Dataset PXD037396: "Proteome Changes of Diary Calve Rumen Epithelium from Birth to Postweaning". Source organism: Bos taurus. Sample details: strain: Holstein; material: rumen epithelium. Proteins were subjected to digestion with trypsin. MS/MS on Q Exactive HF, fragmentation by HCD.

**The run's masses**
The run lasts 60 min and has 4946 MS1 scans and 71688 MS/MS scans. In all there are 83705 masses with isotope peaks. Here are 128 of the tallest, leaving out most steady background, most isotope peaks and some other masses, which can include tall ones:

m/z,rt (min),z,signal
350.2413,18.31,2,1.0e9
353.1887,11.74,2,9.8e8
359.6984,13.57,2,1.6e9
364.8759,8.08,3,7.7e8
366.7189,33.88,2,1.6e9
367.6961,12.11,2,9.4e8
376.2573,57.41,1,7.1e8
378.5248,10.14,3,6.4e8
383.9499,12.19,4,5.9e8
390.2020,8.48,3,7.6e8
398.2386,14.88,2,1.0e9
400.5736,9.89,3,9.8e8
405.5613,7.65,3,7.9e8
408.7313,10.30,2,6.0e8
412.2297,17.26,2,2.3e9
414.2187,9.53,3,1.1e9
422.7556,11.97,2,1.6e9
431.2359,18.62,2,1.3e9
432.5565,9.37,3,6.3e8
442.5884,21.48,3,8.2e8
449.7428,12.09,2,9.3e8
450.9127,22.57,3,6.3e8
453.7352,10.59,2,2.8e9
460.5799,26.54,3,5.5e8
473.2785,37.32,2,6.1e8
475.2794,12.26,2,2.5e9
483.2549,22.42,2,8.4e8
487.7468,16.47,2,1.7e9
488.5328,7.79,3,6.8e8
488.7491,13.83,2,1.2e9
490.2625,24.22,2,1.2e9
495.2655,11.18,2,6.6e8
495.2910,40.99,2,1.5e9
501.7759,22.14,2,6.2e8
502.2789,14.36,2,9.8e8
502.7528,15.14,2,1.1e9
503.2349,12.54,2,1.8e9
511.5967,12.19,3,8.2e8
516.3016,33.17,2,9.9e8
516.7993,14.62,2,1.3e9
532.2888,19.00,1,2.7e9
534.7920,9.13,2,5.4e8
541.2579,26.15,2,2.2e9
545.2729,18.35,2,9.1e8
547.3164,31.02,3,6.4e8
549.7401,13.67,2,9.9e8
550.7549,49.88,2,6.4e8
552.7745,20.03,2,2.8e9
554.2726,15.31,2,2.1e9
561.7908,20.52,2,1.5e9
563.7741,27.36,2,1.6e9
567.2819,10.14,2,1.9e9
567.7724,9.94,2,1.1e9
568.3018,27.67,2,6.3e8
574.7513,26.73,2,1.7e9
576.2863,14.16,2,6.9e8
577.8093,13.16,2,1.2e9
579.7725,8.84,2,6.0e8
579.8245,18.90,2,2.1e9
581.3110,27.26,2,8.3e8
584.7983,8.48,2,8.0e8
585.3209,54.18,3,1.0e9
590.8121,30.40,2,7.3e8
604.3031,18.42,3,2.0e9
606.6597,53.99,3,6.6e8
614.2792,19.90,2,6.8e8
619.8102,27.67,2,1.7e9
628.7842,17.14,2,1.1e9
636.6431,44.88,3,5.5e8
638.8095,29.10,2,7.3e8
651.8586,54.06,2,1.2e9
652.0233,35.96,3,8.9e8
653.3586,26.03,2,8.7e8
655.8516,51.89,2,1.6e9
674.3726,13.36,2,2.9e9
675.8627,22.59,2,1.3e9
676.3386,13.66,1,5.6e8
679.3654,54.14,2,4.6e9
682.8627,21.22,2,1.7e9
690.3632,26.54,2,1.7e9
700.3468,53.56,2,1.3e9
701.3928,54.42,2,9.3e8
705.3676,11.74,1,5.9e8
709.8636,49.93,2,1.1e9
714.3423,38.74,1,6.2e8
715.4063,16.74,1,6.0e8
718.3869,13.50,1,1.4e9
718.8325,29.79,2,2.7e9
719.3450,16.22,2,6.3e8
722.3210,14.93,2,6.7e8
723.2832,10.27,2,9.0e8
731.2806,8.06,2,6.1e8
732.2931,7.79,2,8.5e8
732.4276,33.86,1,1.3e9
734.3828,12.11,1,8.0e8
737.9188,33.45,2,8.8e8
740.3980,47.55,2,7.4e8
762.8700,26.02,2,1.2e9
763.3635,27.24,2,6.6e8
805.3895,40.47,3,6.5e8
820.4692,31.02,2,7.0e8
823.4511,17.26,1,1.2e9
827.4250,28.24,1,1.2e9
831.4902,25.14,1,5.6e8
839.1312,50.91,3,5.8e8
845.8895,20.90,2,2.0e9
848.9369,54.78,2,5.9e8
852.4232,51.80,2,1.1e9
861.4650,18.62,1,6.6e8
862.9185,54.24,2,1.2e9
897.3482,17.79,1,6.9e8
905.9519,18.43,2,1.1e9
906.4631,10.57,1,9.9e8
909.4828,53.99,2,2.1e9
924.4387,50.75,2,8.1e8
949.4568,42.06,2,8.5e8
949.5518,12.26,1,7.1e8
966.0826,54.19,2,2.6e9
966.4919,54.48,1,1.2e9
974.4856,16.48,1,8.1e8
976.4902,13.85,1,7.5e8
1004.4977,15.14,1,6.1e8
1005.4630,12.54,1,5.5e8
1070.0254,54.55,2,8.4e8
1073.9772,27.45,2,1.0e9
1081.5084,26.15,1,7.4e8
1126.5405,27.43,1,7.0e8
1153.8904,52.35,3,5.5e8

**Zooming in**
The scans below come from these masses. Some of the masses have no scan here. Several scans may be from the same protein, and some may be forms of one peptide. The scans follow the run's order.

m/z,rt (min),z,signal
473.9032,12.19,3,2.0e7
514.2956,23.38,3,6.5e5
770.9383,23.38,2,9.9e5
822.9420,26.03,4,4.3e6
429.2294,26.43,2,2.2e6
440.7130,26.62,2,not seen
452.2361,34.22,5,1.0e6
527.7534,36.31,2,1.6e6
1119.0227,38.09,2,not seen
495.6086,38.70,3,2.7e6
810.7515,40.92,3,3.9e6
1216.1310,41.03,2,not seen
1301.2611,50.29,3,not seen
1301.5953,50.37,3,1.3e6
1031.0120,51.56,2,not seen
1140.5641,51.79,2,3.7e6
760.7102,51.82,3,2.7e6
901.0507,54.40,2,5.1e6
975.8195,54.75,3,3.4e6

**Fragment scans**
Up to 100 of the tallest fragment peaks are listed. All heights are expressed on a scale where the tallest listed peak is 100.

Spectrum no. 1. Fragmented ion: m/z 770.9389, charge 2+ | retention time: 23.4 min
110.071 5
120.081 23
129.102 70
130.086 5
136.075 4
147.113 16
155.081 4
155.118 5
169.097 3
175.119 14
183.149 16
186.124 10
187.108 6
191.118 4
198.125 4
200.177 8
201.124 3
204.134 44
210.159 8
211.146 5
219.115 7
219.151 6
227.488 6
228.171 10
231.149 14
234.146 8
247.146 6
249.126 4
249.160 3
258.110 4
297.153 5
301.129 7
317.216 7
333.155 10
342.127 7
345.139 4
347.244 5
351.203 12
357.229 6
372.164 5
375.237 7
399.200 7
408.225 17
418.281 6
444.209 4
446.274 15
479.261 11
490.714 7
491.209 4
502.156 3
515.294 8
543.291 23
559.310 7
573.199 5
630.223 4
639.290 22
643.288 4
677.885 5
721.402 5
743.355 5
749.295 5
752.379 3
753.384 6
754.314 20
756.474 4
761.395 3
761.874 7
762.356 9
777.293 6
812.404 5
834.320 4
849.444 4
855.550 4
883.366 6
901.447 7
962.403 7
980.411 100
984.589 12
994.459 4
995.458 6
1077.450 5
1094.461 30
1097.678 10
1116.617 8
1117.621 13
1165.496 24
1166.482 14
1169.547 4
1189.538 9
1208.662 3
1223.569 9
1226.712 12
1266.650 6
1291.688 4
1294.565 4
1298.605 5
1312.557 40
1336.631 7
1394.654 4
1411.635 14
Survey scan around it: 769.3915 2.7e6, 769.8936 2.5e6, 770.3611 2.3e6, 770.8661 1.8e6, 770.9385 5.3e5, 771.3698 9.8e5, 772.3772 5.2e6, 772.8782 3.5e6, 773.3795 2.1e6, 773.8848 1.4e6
Ranked matches:
- VSQEIEVRPGIVSK [highly likely]
Marked peaks: 129.102: y1-H2O, 130.086: y1-NH3, 147.113: y1, 169.097: b2-H2O, 187.108: b2, 234.146: y2, 297.153: b3-H2O, 444.209: b4, 677.885: y12++, 721.402: y13++, 756.474: y7, 855.550: y8, 984.589: y9, 1097.678: y10, 1208.662: b11, 1226.712: y11

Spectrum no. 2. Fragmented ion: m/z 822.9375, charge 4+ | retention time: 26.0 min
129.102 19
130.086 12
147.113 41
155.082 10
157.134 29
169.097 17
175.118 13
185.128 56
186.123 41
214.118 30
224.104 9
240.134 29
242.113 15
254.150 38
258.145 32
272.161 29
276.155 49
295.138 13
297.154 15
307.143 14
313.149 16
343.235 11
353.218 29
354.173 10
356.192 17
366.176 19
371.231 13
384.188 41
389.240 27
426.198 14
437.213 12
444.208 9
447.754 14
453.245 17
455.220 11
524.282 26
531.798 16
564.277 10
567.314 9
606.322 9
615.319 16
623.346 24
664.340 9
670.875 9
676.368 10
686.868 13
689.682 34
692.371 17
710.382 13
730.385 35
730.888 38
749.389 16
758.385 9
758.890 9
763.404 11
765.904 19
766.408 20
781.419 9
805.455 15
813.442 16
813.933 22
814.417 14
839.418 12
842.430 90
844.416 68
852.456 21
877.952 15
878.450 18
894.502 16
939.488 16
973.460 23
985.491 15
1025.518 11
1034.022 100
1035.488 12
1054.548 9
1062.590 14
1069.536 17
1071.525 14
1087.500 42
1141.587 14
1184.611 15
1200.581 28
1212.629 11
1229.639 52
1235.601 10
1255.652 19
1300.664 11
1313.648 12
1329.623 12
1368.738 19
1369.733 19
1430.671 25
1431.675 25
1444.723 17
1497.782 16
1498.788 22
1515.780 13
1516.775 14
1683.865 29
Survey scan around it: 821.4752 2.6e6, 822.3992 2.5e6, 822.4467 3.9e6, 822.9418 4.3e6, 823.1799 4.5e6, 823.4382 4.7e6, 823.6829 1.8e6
Ranked matches:
- LASVPAGGAVAVSAAPGSAAPAAGSAPAAAEEKKEEK [highly likely]
Marked peaks: 129.102: y1-H2O, 130.086: y1-NH3, 147.113: y1, 155.082: int PG, 157.134: a2, 169.097: int PA, 185.128: b2, 224.104: int PGS-H2O, 240.134: int AAP, 242.113: int PGS, 254.150: b3-H2O, 258.145: y2-H2O, 272.161: b3, 276.155: y2, 297.154: int AAPG, 313.149: int APGS, 343.235: a4, 353.218: b4-H2O, 371.231: b4, 384.188: int PGSAA, 453.245: int PAGGAV, 606.322: y11-H2O++, 615.319: y11++, 689.682: y22+++, 749.389: y15-H2O++, 758.385: y15++, 758.890: y15++ 13C, 805.455: b10-H2O, 842.430: y17++, 877.952: y18++, 878.450: y18++ 13C, 894.502: b11, 985.491: y21++, 1025.518: y22-NH3++, 1034.022: y22++, 1062.590: b13-H2O, 1069.536: y23++, 1229.639: y11, 1300.664: y12, 1444.723: y14, 1498.788: b35-NH3++, 1515.780: y15, 1516.775: y15 13C, 1683.865: y17
Further peaks fit a co-eluting peptide: NVTELNEPLSNEER (2+, m/z 822.40): 175.118: y1, 214.118: b2, 444.208: b4, 844.416: y7, 973.460: y8, 1087.500: y9, 1200.581: y10, 1329.623: y11, 1430.671: y12

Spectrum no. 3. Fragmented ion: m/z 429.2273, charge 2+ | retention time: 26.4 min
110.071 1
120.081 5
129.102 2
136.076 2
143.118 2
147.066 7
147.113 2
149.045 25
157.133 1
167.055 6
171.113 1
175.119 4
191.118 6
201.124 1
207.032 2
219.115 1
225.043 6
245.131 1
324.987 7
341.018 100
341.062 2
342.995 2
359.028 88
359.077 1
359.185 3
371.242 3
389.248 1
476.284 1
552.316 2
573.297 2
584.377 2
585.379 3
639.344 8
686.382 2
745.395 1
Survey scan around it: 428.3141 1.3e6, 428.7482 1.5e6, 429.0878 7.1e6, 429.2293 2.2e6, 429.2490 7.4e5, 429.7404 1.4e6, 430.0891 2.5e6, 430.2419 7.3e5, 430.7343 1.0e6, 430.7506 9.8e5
Ranked matches:
- AFSYLTR [highly likely]
Marked peaks: 120.081: imm. F, 136.076: imm. Y, 175.119: y1, 191.118: a2, 219.115: b2, 371.242: y3-H2O, 389.248: y3, 552.316: y4, 639.344: y5

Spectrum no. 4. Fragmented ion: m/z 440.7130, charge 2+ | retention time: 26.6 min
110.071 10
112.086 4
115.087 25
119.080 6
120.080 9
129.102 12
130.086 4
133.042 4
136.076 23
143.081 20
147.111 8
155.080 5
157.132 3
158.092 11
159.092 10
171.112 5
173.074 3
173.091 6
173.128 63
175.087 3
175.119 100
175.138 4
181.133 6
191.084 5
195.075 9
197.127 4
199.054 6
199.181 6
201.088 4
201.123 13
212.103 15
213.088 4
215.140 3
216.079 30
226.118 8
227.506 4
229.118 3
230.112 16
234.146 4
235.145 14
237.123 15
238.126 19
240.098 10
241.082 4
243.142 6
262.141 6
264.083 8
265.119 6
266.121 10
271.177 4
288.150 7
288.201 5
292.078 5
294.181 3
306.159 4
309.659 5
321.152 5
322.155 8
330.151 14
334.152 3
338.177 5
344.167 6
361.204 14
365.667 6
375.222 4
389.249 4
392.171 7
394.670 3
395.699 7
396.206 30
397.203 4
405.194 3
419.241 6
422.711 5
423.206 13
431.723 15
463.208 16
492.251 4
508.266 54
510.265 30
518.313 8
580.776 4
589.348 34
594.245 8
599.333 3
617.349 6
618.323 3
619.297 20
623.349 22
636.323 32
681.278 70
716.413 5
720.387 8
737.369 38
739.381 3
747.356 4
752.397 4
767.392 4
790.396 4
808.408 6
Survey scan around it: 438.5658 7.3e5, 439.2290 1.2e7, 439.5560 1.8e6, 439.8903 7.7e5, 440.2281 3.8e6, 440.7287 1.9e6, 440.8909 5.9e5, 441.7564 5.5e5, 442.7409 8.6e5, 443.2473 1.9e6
Ranked matches:
- C(+57.02)MAVMLR [almost certain]
Marked peaks: 112.086: imm. R-NH3, 133.042: a1, 158.092: y1-NH3, 175.119: y1, 264.083: a2, 271.177: y2-NH3, 288.201: y2, 292.078: b2, 419.241: y3, 518.313: y4, 589.348: y5, 720.387: y6

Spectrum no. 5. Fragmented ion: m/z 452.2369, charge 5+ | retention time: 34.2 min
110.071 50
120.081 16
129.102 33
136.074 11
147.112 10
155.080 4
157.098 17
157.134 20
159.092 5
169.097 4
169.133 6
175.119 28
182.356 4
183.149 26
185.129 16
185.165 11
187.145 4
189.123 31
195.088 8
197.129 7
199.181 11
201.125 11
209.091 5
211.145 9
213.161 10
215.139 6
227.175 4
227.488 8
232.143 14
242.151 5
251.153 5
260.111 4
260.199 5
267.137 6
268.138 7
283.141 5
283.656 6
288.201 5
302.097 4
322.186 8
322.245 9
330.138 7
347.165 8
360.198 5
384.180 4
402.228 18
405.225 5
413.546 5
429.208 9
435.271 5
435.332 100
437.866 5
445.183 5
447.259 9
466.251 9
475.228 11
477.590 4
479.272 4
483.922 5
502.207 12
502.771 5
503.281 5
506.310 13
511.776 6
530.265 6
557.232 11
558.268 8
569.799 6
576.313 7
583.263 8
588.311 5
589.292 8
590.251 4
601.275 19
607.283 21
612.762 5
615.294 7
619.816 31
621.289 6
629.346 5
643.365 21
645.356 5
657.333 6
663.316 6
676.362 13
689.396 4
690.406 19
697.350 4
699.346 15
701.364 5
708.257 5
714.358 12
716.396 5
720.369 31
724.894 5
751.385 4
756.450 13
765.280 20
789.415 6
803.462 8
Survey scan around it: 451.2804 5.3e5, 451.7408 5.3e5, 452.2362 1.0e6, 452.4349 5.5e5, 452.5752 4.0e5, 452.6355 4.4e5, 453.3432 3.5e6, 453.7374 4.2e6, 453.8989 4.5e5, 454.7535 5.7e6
Ranked matches:
- NQHTLSQPLTDEHLHALFR [almost certain]
Marked peaks: 110.071: imm. H, 120.081: imm. F, 175.119: y1, 322.186: y2, 413.546: y10+++, 435.271: y3, 447.259: y7++, 502.771: y8-H2O++, 506.310: y4, 511.776: y8++, 619.816: y10++, 643.365: y5, 663.316: b6-H2O, 676.362: y11++, 724.894: y12++, 756.450: y6

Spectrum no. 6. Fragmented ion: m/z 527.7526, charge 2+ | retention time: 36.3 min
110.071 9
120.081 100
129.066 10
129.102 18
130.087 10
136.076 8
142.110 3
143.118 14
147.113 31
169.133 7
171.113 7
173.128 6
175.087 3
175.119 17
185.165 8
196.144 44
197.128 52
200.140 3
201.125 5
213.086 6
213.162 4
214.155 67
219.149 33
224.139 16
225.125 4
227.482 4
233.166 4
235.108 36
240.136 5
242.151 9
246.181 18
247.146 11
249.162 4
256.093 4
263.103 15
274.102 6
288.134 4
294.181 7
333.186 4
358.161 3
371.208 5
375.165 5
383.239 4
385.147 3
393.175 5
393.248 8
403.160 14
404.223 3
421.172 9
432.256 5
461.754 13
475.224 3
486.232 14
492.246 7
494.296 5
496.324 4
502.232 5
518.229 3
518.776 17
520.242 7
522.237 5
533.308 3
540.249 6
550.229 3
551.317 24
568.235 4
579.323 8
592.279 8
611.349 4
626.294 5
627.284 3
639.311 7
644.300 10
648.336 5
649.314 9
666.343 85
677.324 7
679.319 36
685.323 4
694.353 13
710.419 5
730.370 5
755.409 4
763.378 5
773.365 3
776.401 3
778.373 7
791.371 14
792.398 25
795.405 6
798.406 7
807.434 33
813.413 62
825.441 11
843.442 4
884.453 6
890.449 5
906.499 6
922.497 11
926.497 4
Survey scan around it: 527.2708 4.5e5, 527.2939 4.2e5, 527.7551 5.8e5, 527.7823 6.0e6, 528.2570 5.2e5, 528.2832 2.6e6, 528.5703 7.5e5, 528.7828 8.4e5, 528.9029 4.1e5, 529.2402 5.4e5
Ranked matches:
- DFLSC(+57.02)VSAR [almost certain]
Marked peaks: 120.081: imm. F, 175.119: y1, 235.108: a2, 263.103: b2, 288.134: y5-NH3++, 333.186: y3, 432.256: y4, 592.279: y5, 679.319: y6, 792.398: y7

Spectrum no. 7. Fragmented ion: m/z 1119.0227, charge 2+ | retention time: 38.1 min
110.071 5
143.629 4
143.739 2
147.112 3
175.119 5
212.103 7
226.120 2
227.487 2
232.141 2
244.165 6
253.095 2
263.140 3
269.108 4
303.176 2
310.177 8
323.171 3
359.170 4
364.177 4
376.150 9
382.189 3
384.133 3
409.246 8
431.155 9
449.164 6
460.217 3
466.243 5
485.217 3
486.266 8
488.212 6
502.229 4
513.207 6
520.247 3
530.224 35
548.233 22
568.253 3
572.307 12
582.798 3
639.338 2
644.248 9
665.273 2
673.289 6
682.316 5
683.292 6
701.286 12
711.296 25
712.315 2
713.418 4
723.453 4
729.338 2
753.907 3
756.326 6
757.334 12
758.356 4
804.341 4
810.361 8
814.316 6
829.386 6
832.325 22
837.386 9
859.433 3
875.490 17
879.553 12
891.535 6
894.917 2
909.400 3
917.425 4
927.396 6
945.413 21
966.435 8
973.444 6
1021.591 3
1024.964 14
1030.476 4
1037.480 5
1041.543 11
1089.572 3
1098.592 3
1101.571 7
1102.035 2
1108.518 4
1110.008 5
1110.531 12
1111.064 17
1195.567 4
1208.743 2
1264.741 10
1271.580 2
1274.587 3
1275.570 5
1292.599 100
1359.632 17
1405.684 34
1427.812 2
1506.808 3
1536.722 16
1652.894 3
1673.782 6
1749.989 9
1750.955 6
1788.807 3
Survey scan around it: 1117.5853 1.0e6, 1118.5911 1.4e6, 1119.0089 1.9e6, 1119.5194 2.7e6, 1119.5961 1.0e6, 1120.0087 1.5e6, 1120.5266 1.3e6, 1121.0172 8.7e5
Ranked matches:
- TSPYDHMLPSAAHFSEYAGR [highly likely]
Marked peaks: 110.071: imm. H, 175.119: y1, 232.141: y2, 253.095: int DH, 269.108: int HM, 303.176: y3, 376.150: int PYD, 382.189: int HML, 384.133: int DHM, 466.243: y4, 513.207: int PYDH, 644.248: int PYDHM, 673.289: a6, 682.316: y6, 701.286: b6, 757.334: int PYDHML, 814.316: b7-H2O, 829.386: y7, 832.325: b7, 837.386: y15++, 894.917: y16++, 927.396: b8-H2O, 945.413: b8, 966.435: y8, 1024.964: y18++, 1037.480: y9, 1108.518: y10, 1110.008: parent-H2O++, 1271.580: b12, 1274.587: y12-H2O, 1275.570: y12-NH3, 1292.599: y12, 1405.684: y13, 1536.722: y14, 1673.782: y15, 1788.807: y16

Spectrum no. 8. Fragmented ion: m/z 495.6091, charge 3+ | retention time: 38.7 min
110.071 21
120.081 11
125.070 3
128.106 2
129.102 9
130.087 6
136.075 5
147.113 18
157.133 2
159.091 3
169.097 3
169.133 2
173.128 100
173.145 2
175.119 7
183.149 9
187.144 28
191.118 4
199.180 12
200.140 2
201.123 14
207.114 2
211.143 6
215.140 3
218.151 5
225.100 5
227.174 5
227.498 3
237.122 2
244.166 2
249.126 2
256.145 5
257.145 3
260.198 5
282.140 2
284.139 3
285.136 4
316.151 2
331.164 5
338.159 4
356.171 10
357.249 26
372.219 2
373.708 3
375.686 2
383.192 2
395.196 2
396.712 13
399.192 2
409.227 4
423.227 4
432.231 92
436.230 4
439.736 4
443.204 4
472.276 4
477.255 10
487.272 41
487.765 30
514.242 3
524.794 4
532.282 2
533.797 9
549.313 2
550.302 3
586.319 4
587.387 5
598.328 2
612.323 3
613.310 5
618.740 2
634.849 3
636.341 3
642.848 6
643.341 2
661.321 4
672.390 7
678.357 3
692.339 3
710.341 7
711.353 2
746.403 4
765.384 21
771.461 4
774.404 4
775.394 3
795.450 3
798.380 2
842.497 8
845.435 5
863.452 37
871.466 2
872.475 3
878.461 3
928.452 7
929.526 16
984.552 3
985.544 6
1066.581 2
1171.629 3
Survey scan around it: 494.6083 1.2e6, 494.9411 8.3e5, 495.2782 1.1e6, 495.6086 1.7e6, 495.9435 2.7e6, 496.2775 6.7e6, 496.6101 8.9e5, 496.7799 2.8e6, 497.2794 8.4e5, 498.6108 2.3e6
Ranked matches:
- SIAFHSAVSLDPIK [almost certain]
Marked peaks: 110.071: imm. H, 120.081: imm. F, 129.102: y1-H2O, 130.087: y1-NH3, 147.113: y1, 173.128: a2, 201.123: b2, 244.166: a3, 260.198: y2, 316.151: int SLD, 356.171: int AFH, 357.249: y3, 443.204: int AFHS, 472.276: y4, 524.794: y10-H2O++, 533.797: y10++, 598.328: y11-H2O++, 613.310: b12++, 642.848: y12++, 672.390: y6, 771.461: y7, 842.497: y8, 929.526: y9, 1066.581: y10

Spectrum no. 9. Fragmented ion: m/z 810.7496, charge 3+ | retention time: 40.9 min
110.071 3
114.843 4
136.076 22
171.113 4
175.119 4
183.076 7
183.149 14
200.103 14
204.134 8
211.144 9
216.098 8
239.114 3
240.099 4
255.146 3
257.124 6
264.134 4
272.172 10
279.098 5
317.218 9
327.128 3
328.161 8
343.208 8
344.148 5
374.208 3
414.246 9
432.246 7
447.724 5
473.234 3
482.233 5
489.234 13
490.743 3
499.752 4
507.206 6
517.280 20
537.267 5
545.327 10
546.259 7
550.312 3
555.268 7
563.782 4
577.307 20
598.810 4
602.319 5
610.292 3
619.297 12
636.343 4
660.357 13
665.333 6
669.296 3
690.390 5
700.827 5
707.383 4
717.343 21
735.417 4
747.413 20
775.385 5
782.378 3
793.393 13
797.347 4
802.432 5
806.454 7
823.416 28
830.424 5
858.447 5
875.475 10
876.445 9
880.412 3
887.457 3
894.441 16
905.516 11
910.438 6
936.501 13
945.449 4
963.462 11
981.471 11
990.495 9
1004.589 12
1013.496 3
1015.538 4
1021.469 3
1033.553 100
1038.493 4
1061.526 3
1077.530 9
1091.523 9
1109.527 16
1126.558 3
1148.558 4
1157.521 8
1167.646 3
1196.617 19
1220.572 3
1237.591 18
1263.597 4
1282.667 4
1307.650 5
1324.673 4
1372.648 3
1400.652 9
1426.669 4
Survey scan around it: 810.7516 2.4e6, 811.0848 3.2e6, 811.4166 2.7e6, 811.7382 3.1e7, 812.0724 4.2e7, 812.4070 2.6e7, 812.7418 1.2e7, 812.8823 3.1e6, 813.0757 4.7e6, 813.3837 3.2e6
Ranked matches:
- LGVGAATHVVVYDASDQGLYAAPR [almost certain]
Marked peaks: 110.071: imm. H, 136.076: imm. Y, 171.113: b2, 175.119: y1, 255.146: y2-NH3, 272.172: y2, 343.208: y3, 374.208: y7++, 414.246: y4, 577.307: y5, 690.390: y6, 707.383: b8, 747.413: y7, 806.454: b9, 858.447: y8-NH3, 875.475: y8, 905.516: b10, 981.471: y18++, 990.495: y9, 1004.589: b11, 1077.530: y10, 1148.558: y11, 1167.646: b12, 1263.597: y12, 1282.667: b13, 1426.669: y13
Further peaks fit a co-eluting peptide: AQQIHSQTSQQYPLYDLDLGK (3+, m/z 811.74): 200.103: b2, 204.134: y2, 317.218: y3, 328.161: b3, 432.246: y4, 545.327: y5, 660.357: y6, 665.333: b6, 793.393: b7, 823.416: y7, 894.441: b8, 936.501: y8, 1033.553: y9, 1109.527: b10, 1196.617: y10, 1237.591: b11, 1324.673: y11, 1400.652: b12

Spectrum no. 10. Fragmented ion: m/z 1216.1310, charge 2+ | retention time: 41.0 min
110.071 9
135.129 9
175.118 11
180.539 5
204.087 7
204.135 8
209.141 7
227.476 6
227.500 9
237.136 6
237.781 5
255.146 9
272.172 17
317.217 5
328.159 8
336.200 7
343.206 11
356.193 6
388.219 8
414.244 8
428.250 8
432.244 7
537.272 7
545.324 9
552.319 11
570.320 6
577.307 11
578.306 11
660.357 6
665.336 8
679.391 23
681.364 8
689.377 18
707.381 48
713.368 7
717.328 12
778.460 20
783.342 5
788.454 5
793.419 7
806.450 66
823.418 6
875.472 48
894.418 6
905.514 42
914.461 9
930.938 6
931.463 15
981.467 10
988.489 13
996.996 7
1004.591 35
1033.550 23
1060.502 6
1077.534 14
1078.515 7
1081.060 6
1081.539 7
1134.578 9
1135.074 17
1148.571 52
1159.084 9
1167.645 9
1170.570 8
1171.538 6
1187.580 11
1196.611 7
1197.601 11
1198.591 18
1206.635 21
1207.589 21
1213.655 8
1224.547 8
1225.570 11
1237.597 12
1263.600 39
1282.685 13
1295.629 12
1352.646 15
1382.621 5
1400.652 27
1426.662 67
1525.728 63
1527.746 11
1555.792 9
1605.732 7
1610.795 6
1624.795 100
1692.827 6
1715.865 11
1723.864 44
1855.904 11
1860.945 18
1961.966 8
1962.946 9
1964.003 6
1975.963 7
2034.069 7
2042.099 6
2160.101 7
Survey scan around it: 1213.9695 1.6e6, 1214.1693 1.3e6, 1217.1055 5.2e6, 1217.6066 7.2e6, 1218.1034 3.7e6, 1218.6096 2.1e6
Ranked matches:
- LGVGAATHVVVYDASDQGLYAAPR isolated at M+1 [almost certain]
Marked peaks: 110.071: imm. H, 175.118: y1, 209.141: int HV-CO, 237.136: int HV, 255.146: y2-NH3, 272.172: y2, 336.200: int HVV, 343.206: y3, 414.244: y4, 552.319: b7-H2O, 570.320: b7, 577.307: y5, 578.306: y5 13C, 679.391: a8, 689.377: b8-H2O, 707.381: b8, 778.460: a9, 788.454: b9-H2O, 806.450: b9, 875.472: y8, 905.514: b10, 1004.591: b11, 1060.502: y10-NH3, 1077.534: y10, 1148.571: y11, 1159.084: y23++, 1167.645: b12, 1206.635: parent-H2O++, 1263.600: y12, 1282.685: b13, 1426.662: y13, 1525.728: y14, 1555.792: b16, 1624.795: y15, 1723.864: y16, 1860.945: y17, 1961.966: y18

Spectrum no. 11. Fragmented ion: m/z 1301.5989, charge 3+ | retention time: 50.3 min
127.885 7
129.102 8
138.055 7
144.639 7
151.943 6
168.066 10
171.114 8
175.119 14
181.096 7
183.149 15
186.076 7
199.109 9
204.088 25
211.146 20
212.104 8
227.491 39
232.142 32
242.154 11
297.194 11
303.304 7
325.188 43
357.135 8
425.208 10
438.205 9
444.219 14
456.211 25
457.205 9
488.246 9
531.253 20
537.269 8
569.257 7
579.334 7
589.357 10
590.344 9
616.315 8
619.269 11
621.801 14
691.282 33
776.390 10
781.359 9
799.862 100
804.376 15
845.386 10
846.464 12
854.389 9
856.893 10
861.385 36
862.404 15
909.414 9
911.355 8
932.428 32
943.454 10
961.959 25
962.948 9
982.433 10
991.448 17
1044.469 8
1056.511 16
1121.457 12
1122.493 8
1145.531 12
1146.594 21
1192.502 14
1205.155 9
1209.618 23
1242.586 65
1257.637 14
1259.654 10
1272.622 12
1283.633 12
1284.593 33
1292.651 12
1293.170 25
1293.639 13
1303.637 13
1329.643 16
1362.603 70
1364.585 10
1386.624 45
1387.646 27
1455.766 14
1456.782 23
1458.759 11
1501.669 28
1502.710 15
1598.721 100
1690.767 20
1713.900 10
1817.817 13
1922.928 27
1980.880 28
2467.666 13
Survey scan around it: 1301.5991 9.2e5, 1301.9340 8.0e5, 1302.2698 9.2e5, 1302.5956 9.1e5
Ranked matches:
- GLAPLHWADDDGNPTEQYPLNPN(+0.98)GSPGGVAGIC(+57.02)SPDGR [more likely than not]
Marked peaks: 171.114: b2, 175.119: y1, 181.096: int PT-H2O, 183.149: int PL-CO, 199.109: int PT, 211.146: int PL, 212.104: int NP, 232.142: y2, 242.154: b3, 325.188: int PLN, 444.219: y4, 456.211: int PTEQ, 531.253: y5, 537.269: int PLNPN(+0.98), 589.357: b6, 621.801: y13++, 691.282: y6, 799.862: y17++, 804.376: y7, 845.386: b16++, 846.464: b8, 856.893: y18++, 861.385: y8, 909.414: b17++, 932.428: y9, 961.959: y20++, 982.433: b18-NH3++, 1145.531: y12, 1242.586: y13, 1329.643: y14, 1362.603: b13, 1386.624: y15, 1501.669: y16, 1598.721: y17, 1817.817: b17, 1922.928: y20, 1980.880: b18

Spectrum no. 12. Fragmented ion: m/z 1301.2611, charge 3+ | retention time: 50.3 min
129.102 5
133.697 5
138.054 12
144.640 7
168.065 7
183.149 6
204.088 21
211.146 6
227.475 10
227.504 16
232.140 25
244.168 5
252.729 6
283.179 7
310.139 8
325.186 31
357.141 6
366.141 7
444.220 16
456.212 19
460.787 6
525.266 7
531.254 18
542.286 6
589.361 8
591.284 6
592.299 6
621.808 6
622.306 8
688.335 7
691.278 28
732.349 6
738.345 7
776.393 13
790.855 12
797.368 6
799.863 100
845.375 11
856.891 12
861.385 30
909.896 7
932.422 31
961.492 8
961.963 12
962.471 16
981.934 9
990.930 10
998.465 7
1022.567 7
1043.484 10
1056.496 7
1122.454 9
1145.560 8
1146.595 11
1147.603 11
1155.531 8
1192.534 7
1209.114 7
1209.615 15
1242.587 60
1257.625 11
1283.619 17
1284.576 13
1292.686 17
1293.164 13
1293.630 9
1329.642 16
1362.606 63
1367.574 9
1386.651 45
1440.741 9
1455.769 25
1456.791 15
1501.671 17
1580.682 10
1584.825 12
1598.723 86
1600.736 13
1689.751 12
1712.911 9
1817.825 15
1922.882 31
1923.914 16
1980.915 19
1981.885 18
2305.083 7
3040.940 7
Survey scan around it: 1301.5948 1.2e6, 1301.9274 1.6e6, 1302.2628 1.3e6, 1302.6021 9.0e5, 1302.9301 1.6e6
Ranked matches:
- GLAPLHWADDDGNPTEQYPLNPNGSPGGVAGIC(+57.02)SPDGR [highly likely]
Marked peaks: 232.140: y2, 325.186: int PLN, 357.141: int SPDG, 444.220: y4, 456.212: int PTEQ, 531.254: y5, 621.808: y13++, 622.306: y13++ 13C, 691.278: y6, 790.855: y17-NH3++, 845.375: b16++, 861.385: y8, 932.422: y9, 961.492: b9, 981.934: b18-H2O++, 990.930: b18++, 1192.534: b22-H2O++, 1242.587: y13, 1329.642: y14, 1362.606: b13, 1386.651: y15, 1580.682: y17-NH3, 1689.751: b16, 1817.825: b17, 1922.882: y37++, 2305.083: b21

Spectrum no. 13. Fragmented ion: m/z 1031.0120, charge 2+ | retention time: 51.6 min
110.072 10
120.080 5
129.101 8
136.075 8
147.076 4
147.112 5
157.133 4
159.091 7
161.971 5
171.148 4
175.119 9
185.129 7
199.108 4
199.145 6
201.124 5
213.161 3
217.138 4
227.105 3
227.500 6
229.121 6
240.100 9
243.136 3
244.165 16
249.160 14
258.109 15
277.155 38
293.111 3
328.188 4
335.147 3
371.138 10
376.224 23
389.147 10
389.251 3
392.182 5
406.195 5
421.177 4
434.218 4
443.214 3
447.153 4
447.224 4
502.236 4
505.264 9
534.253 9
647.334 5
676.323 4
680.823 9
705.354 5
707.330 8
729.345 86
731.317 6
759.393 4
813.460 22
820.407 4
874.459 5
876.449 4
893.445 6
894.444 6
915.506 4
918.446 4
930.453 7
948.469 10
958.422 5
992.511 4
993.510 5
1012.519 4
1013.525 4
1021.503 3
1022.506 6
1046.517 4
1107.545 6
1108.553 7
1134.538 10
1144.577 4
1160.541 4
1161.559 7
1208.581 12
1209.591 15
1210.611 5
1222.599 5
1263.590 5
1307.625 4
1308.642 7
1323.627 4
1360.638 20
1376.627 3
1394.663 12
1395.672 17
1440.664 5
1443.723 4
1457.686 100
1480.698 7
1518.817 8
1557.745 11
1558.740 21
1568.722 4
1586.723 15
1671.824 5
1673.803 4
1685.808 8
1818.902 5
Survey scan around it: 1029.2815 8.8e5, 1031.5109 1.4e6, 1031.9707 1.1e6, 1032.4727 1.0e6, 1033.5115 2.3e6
Ranked matches:
- YLVVEPPEGEGALC(+57.02)LVC(+57.02)R [almost certain]
Marked peaks: 136.075: imm. Y, 157.133: int AL-CO, 171.148: int VV-CO, 175.119: y1, 185.129: int AL, 199.145: int VV, 213.161: int LV, 240.100: int EGA-H2O, 249.160: a2, 258.109: int EGA, 277.155: b2, 328.188: int VVE, 335.147: y2, 376.224: b3, 434.218: y3, 680.823: y12++, 707.330: y5, 729.345: y13++, 820.407: y6, 948.469: y8, 1022.506: parent-NH3++, 1134.538: y10, 1263.590: y11, 1360.638: y12, 1440.664: y13-NH3, 1457.686: y13, 1568.722: y14-H2O, 1586.723: y14, 1685.808: y15

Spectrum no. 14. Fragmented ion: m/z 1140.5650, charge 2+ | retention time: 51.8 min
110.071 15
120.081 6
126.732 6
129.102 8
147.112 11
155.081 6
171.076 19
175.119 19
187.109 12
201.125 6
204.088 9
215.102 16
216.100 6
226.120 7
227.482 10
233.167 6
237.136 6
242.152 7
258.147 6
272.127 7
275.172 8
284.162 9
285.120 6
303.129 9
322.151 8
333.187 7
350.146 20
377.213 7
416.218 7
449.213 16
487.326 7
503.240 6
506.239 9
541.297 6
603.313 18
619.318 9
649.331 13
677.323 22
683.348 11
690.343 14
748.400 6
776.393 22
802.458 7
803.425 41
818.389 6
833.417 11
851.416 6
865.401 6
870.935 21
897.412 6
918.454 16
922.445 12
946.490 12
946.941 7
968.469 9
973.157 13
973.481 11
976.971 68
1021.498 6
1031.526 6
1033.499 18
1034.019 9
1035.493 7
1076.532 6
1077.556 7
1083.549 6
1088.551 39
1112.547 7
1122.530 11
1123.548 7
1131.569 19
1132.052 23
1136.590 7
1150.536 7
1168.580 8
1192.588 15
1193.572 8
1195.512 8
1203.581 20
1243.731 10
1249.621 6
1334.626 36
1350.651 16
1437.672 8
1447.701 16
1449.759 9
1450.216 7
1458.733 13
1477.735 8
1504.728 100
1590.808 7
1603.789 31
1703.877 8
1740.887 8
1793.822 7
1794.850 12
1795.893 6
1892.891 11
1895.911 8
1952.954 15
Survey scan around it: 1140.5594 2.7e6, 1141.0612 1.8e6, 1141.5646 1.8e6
Ranked matches:
- DVLPDHVGIMDGIDLSPETTR [almost certain]
Marked peaks: 110.071: imm. H, 175.119: y1, 187.109: a2, 201.125: int LS, 215.102: b2, 237.136: int HV, 350.146: int PDH, 377.213: y3, 449.213: int PDHV, 603.313: y5, 619.318: int PDHVGI, 649.331: a6, 677.323: b6, 690.343: y6, 748.400: a7, 776.393: b7, 803.425: y7, 833.417: b8, 870.935: y16++, 918.454: y8, 946.490: b9, 968.469: y18-NH3++, 976.971: y18++, 1031.526: y9, 1033.499: y19++, 1077.556: b10, 1088.551: y10, 1131.569: parent-H2O++, 1132.052: parent-NH3++, 1192.588: b11, 1203.581: y11, 1334.626: y12, 1447.701: y13, 1504.728: y14, 1590.808: b15, 1603.789: y15, 1740.887: y16, 1952.954: y18

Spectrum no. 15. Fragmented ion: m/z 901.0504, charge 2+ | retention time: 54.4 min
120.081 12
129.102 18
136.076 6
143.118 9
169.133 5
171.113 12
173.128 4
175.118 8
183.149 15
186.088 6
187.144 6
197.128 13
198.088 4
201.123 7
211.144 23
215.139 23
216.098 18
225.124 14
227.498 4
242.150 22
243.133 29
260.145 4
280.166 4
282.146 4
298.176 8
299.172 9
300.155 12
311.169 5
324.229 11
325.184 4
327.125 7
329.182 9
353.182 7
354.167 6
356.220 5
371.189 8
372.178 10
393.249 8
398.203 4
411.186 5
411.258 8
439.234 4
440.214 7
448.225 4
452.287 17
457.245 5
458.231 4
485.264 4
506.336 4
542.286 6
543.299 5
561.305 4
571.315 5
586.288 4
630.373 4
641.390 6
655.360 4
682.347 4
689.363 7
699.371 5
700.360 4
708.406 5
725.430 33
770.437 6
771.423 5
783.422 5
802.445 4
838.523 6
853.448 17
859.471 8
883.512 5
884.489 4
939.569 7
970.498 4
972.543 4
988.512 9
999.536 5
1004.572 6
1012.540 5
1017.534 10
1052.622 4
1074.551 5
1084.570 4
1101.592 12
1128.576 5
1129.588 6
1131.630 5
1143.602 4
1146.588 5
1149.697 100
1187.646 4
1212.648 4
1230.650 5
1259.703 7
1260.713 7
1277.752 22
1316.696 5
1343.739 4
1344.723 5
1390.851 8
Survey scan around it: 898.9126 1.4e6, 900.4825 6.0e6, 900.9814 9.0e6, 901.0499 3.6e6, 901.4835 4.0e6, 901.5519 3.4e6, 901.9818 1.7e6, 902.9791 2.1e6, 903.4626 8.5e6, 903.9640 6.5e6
Ranked matches:
- SLPLLQPLTLPPGLSVR [almost certain]
Marked peaks: 173.128: a2, 175.118: y1, 201.123: b2, 280.166: b3-H2O, 298.176: b3, 324.229: int LPL, 393.249: b4-H2O, 411.258: b4, 452.287: int PLLQ, 506.336: b5-H2O, 630.373: y12-H2O++, 708.406: y7-NH3, 725.430: y7, 838.523: y8, 939.569: y9, 1149.697: y11, 1260.713: y12-NH3, 1277.752: y12, 1390.851: y13

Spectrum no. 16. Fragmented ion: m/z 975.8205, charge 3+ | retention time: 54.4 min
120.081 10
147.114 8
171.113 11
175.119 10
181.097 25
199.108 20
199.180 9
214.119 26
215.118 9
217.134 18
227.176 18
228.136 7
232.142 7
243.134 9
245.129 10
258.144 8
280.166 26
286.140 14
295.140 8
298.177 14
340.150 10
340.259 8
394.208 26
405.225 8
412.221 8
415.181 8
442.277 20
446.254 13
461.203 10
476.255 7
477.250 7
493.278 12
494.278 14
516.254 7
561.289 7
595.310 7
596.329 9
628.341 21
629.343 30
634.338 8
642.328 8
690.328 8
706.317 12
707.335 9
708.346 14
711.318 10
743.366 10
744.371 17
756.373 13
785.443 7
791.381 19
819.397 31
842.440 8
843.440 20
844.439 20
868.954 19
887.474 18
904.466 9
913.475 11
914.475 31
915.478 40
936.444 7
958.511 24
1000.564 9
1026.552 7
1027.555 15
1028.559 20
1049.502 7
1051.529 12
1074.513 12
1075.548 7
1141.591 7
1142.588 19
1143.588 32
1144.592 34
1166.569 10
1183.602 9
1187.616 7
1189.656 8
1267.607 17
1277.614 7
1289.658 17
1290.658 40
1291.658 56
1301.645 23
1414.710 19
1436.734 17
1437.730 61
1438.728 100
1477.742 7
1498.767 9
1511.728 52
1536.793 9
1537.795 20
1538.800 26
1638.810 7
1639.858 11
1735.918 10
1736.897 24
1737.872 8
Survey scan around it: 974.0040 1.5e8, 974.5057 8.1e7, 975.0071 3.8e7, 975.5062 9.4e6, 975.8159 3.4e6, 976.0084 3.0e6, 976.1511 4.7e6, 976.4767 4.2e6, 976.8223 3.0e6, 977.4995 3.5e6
Ranked matches:
- DGIEPGHIPGTINIPFTDFLTEDGLEK [almost certain]
Marked peaks: 120.081: imm. F, 147.114: y1, 215.118: y4-NH3++, 258.144: a3, 286.140: b3, 405.225: int PGHI, 415.181: b4, 446.254: y4, 461.203: int PFTD, 561.289: y5, 642.328: b13-H2O++, 690.328: y6, 706.317: b7, 756.373: y13++, 791.381: y7, 819.397: b8, 904.466: y8, 1051.529: y9, 1074.513: b11, 1166.569: y10, 1187.616: b12, 1267.607: y11, 1301.645: b13, 1414.710: b14, 1511.728: y13

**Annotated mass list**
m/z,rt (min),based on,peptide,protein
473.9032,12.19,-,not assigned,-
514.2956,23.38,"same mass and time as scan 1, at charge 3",VSQEIEVRPGIVSK,a variant or close relative of EIF2S3
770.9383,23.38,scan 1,VSQEIEVRPGIVSK,a variant or close relative of EIF2S3
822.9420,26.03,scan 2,LASVPAGGAVAVSAAPGSAAPAAGSAPAAAEEKKEEK,RPLP2
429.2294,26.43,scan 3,AFSYLTR,EPM2AIP1
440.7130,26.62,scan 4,C(+57.02)MAVMLR,EPM2AIP1
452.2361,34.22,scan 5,NQHTLSQPLTDEHLHALFR,EPM2AIP1
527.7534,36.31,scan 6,DFLSC(+57.02)VSAR,PFAS
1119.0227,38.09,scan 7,TSPYDHMLPSAAHFSEYAGR,MPST
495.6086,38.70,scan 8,SIAFHSAVSLDPIK,STRAP
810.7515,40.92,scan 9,LGVGAATHVVVYDASDQGLYAAPR,MPST
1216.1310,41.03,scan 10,LGVGAATHVVVYDASDQGLYAAPR isolated at M+1,MPST
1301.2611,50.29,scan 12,GLAPLHWADDDGNPTEQYPLNPNGSPGGVAGIC(+57.02)SPDGR,PFAS
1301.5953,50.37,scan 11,GLAPLHWADDDGNPTEQYPLNPN(+0.98)GSPGGVAGIC(+57.02)SPDGR (uncertain),"PFAS, if the peptide is right"
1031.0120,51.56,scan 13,YLVVEPPEGEGALC(+57.02)LVC(+57.02)R,EPM2AIP1
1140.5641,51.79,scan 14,DVLPDHVGIMDGIDLSPETTR,EPM2AIP1
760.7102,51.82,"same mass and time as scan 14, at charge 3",DVLPDHVGIMDGIDLSPETTR,EPM2AIP1
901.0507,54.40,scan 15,SLPLLQPLTLPPGLSVR,PFAS
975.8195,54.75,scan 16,DGIEPGHIPGTINIPFTDFLTEDGLEK,MPST

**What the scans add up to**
- Scans 3, 4, 5, 13 and 14: 5 peptides of EPM2A interacting protein 1 (EPM2AIP1, A0AAA9T2N9). These scans cover residues 26-43, 125-152 and 561-586 of its 608 residues.
- Scans 6, 12 and 15: 3 peptides of Phosphoribosylformylglycinamidine synthase (PFAS, F1N4K1). These scans cover residues 602-610, 675-691 and 1282-1319 of its 1367 residues. Scan 11 may belong here too.
- Scans 7, 9, 10 and 16: 3 peptides of Sulfurtransferase (MPST, A0A3Q1M9D2). These scans cover residues 351-394 and 480-506 of its 579 residues.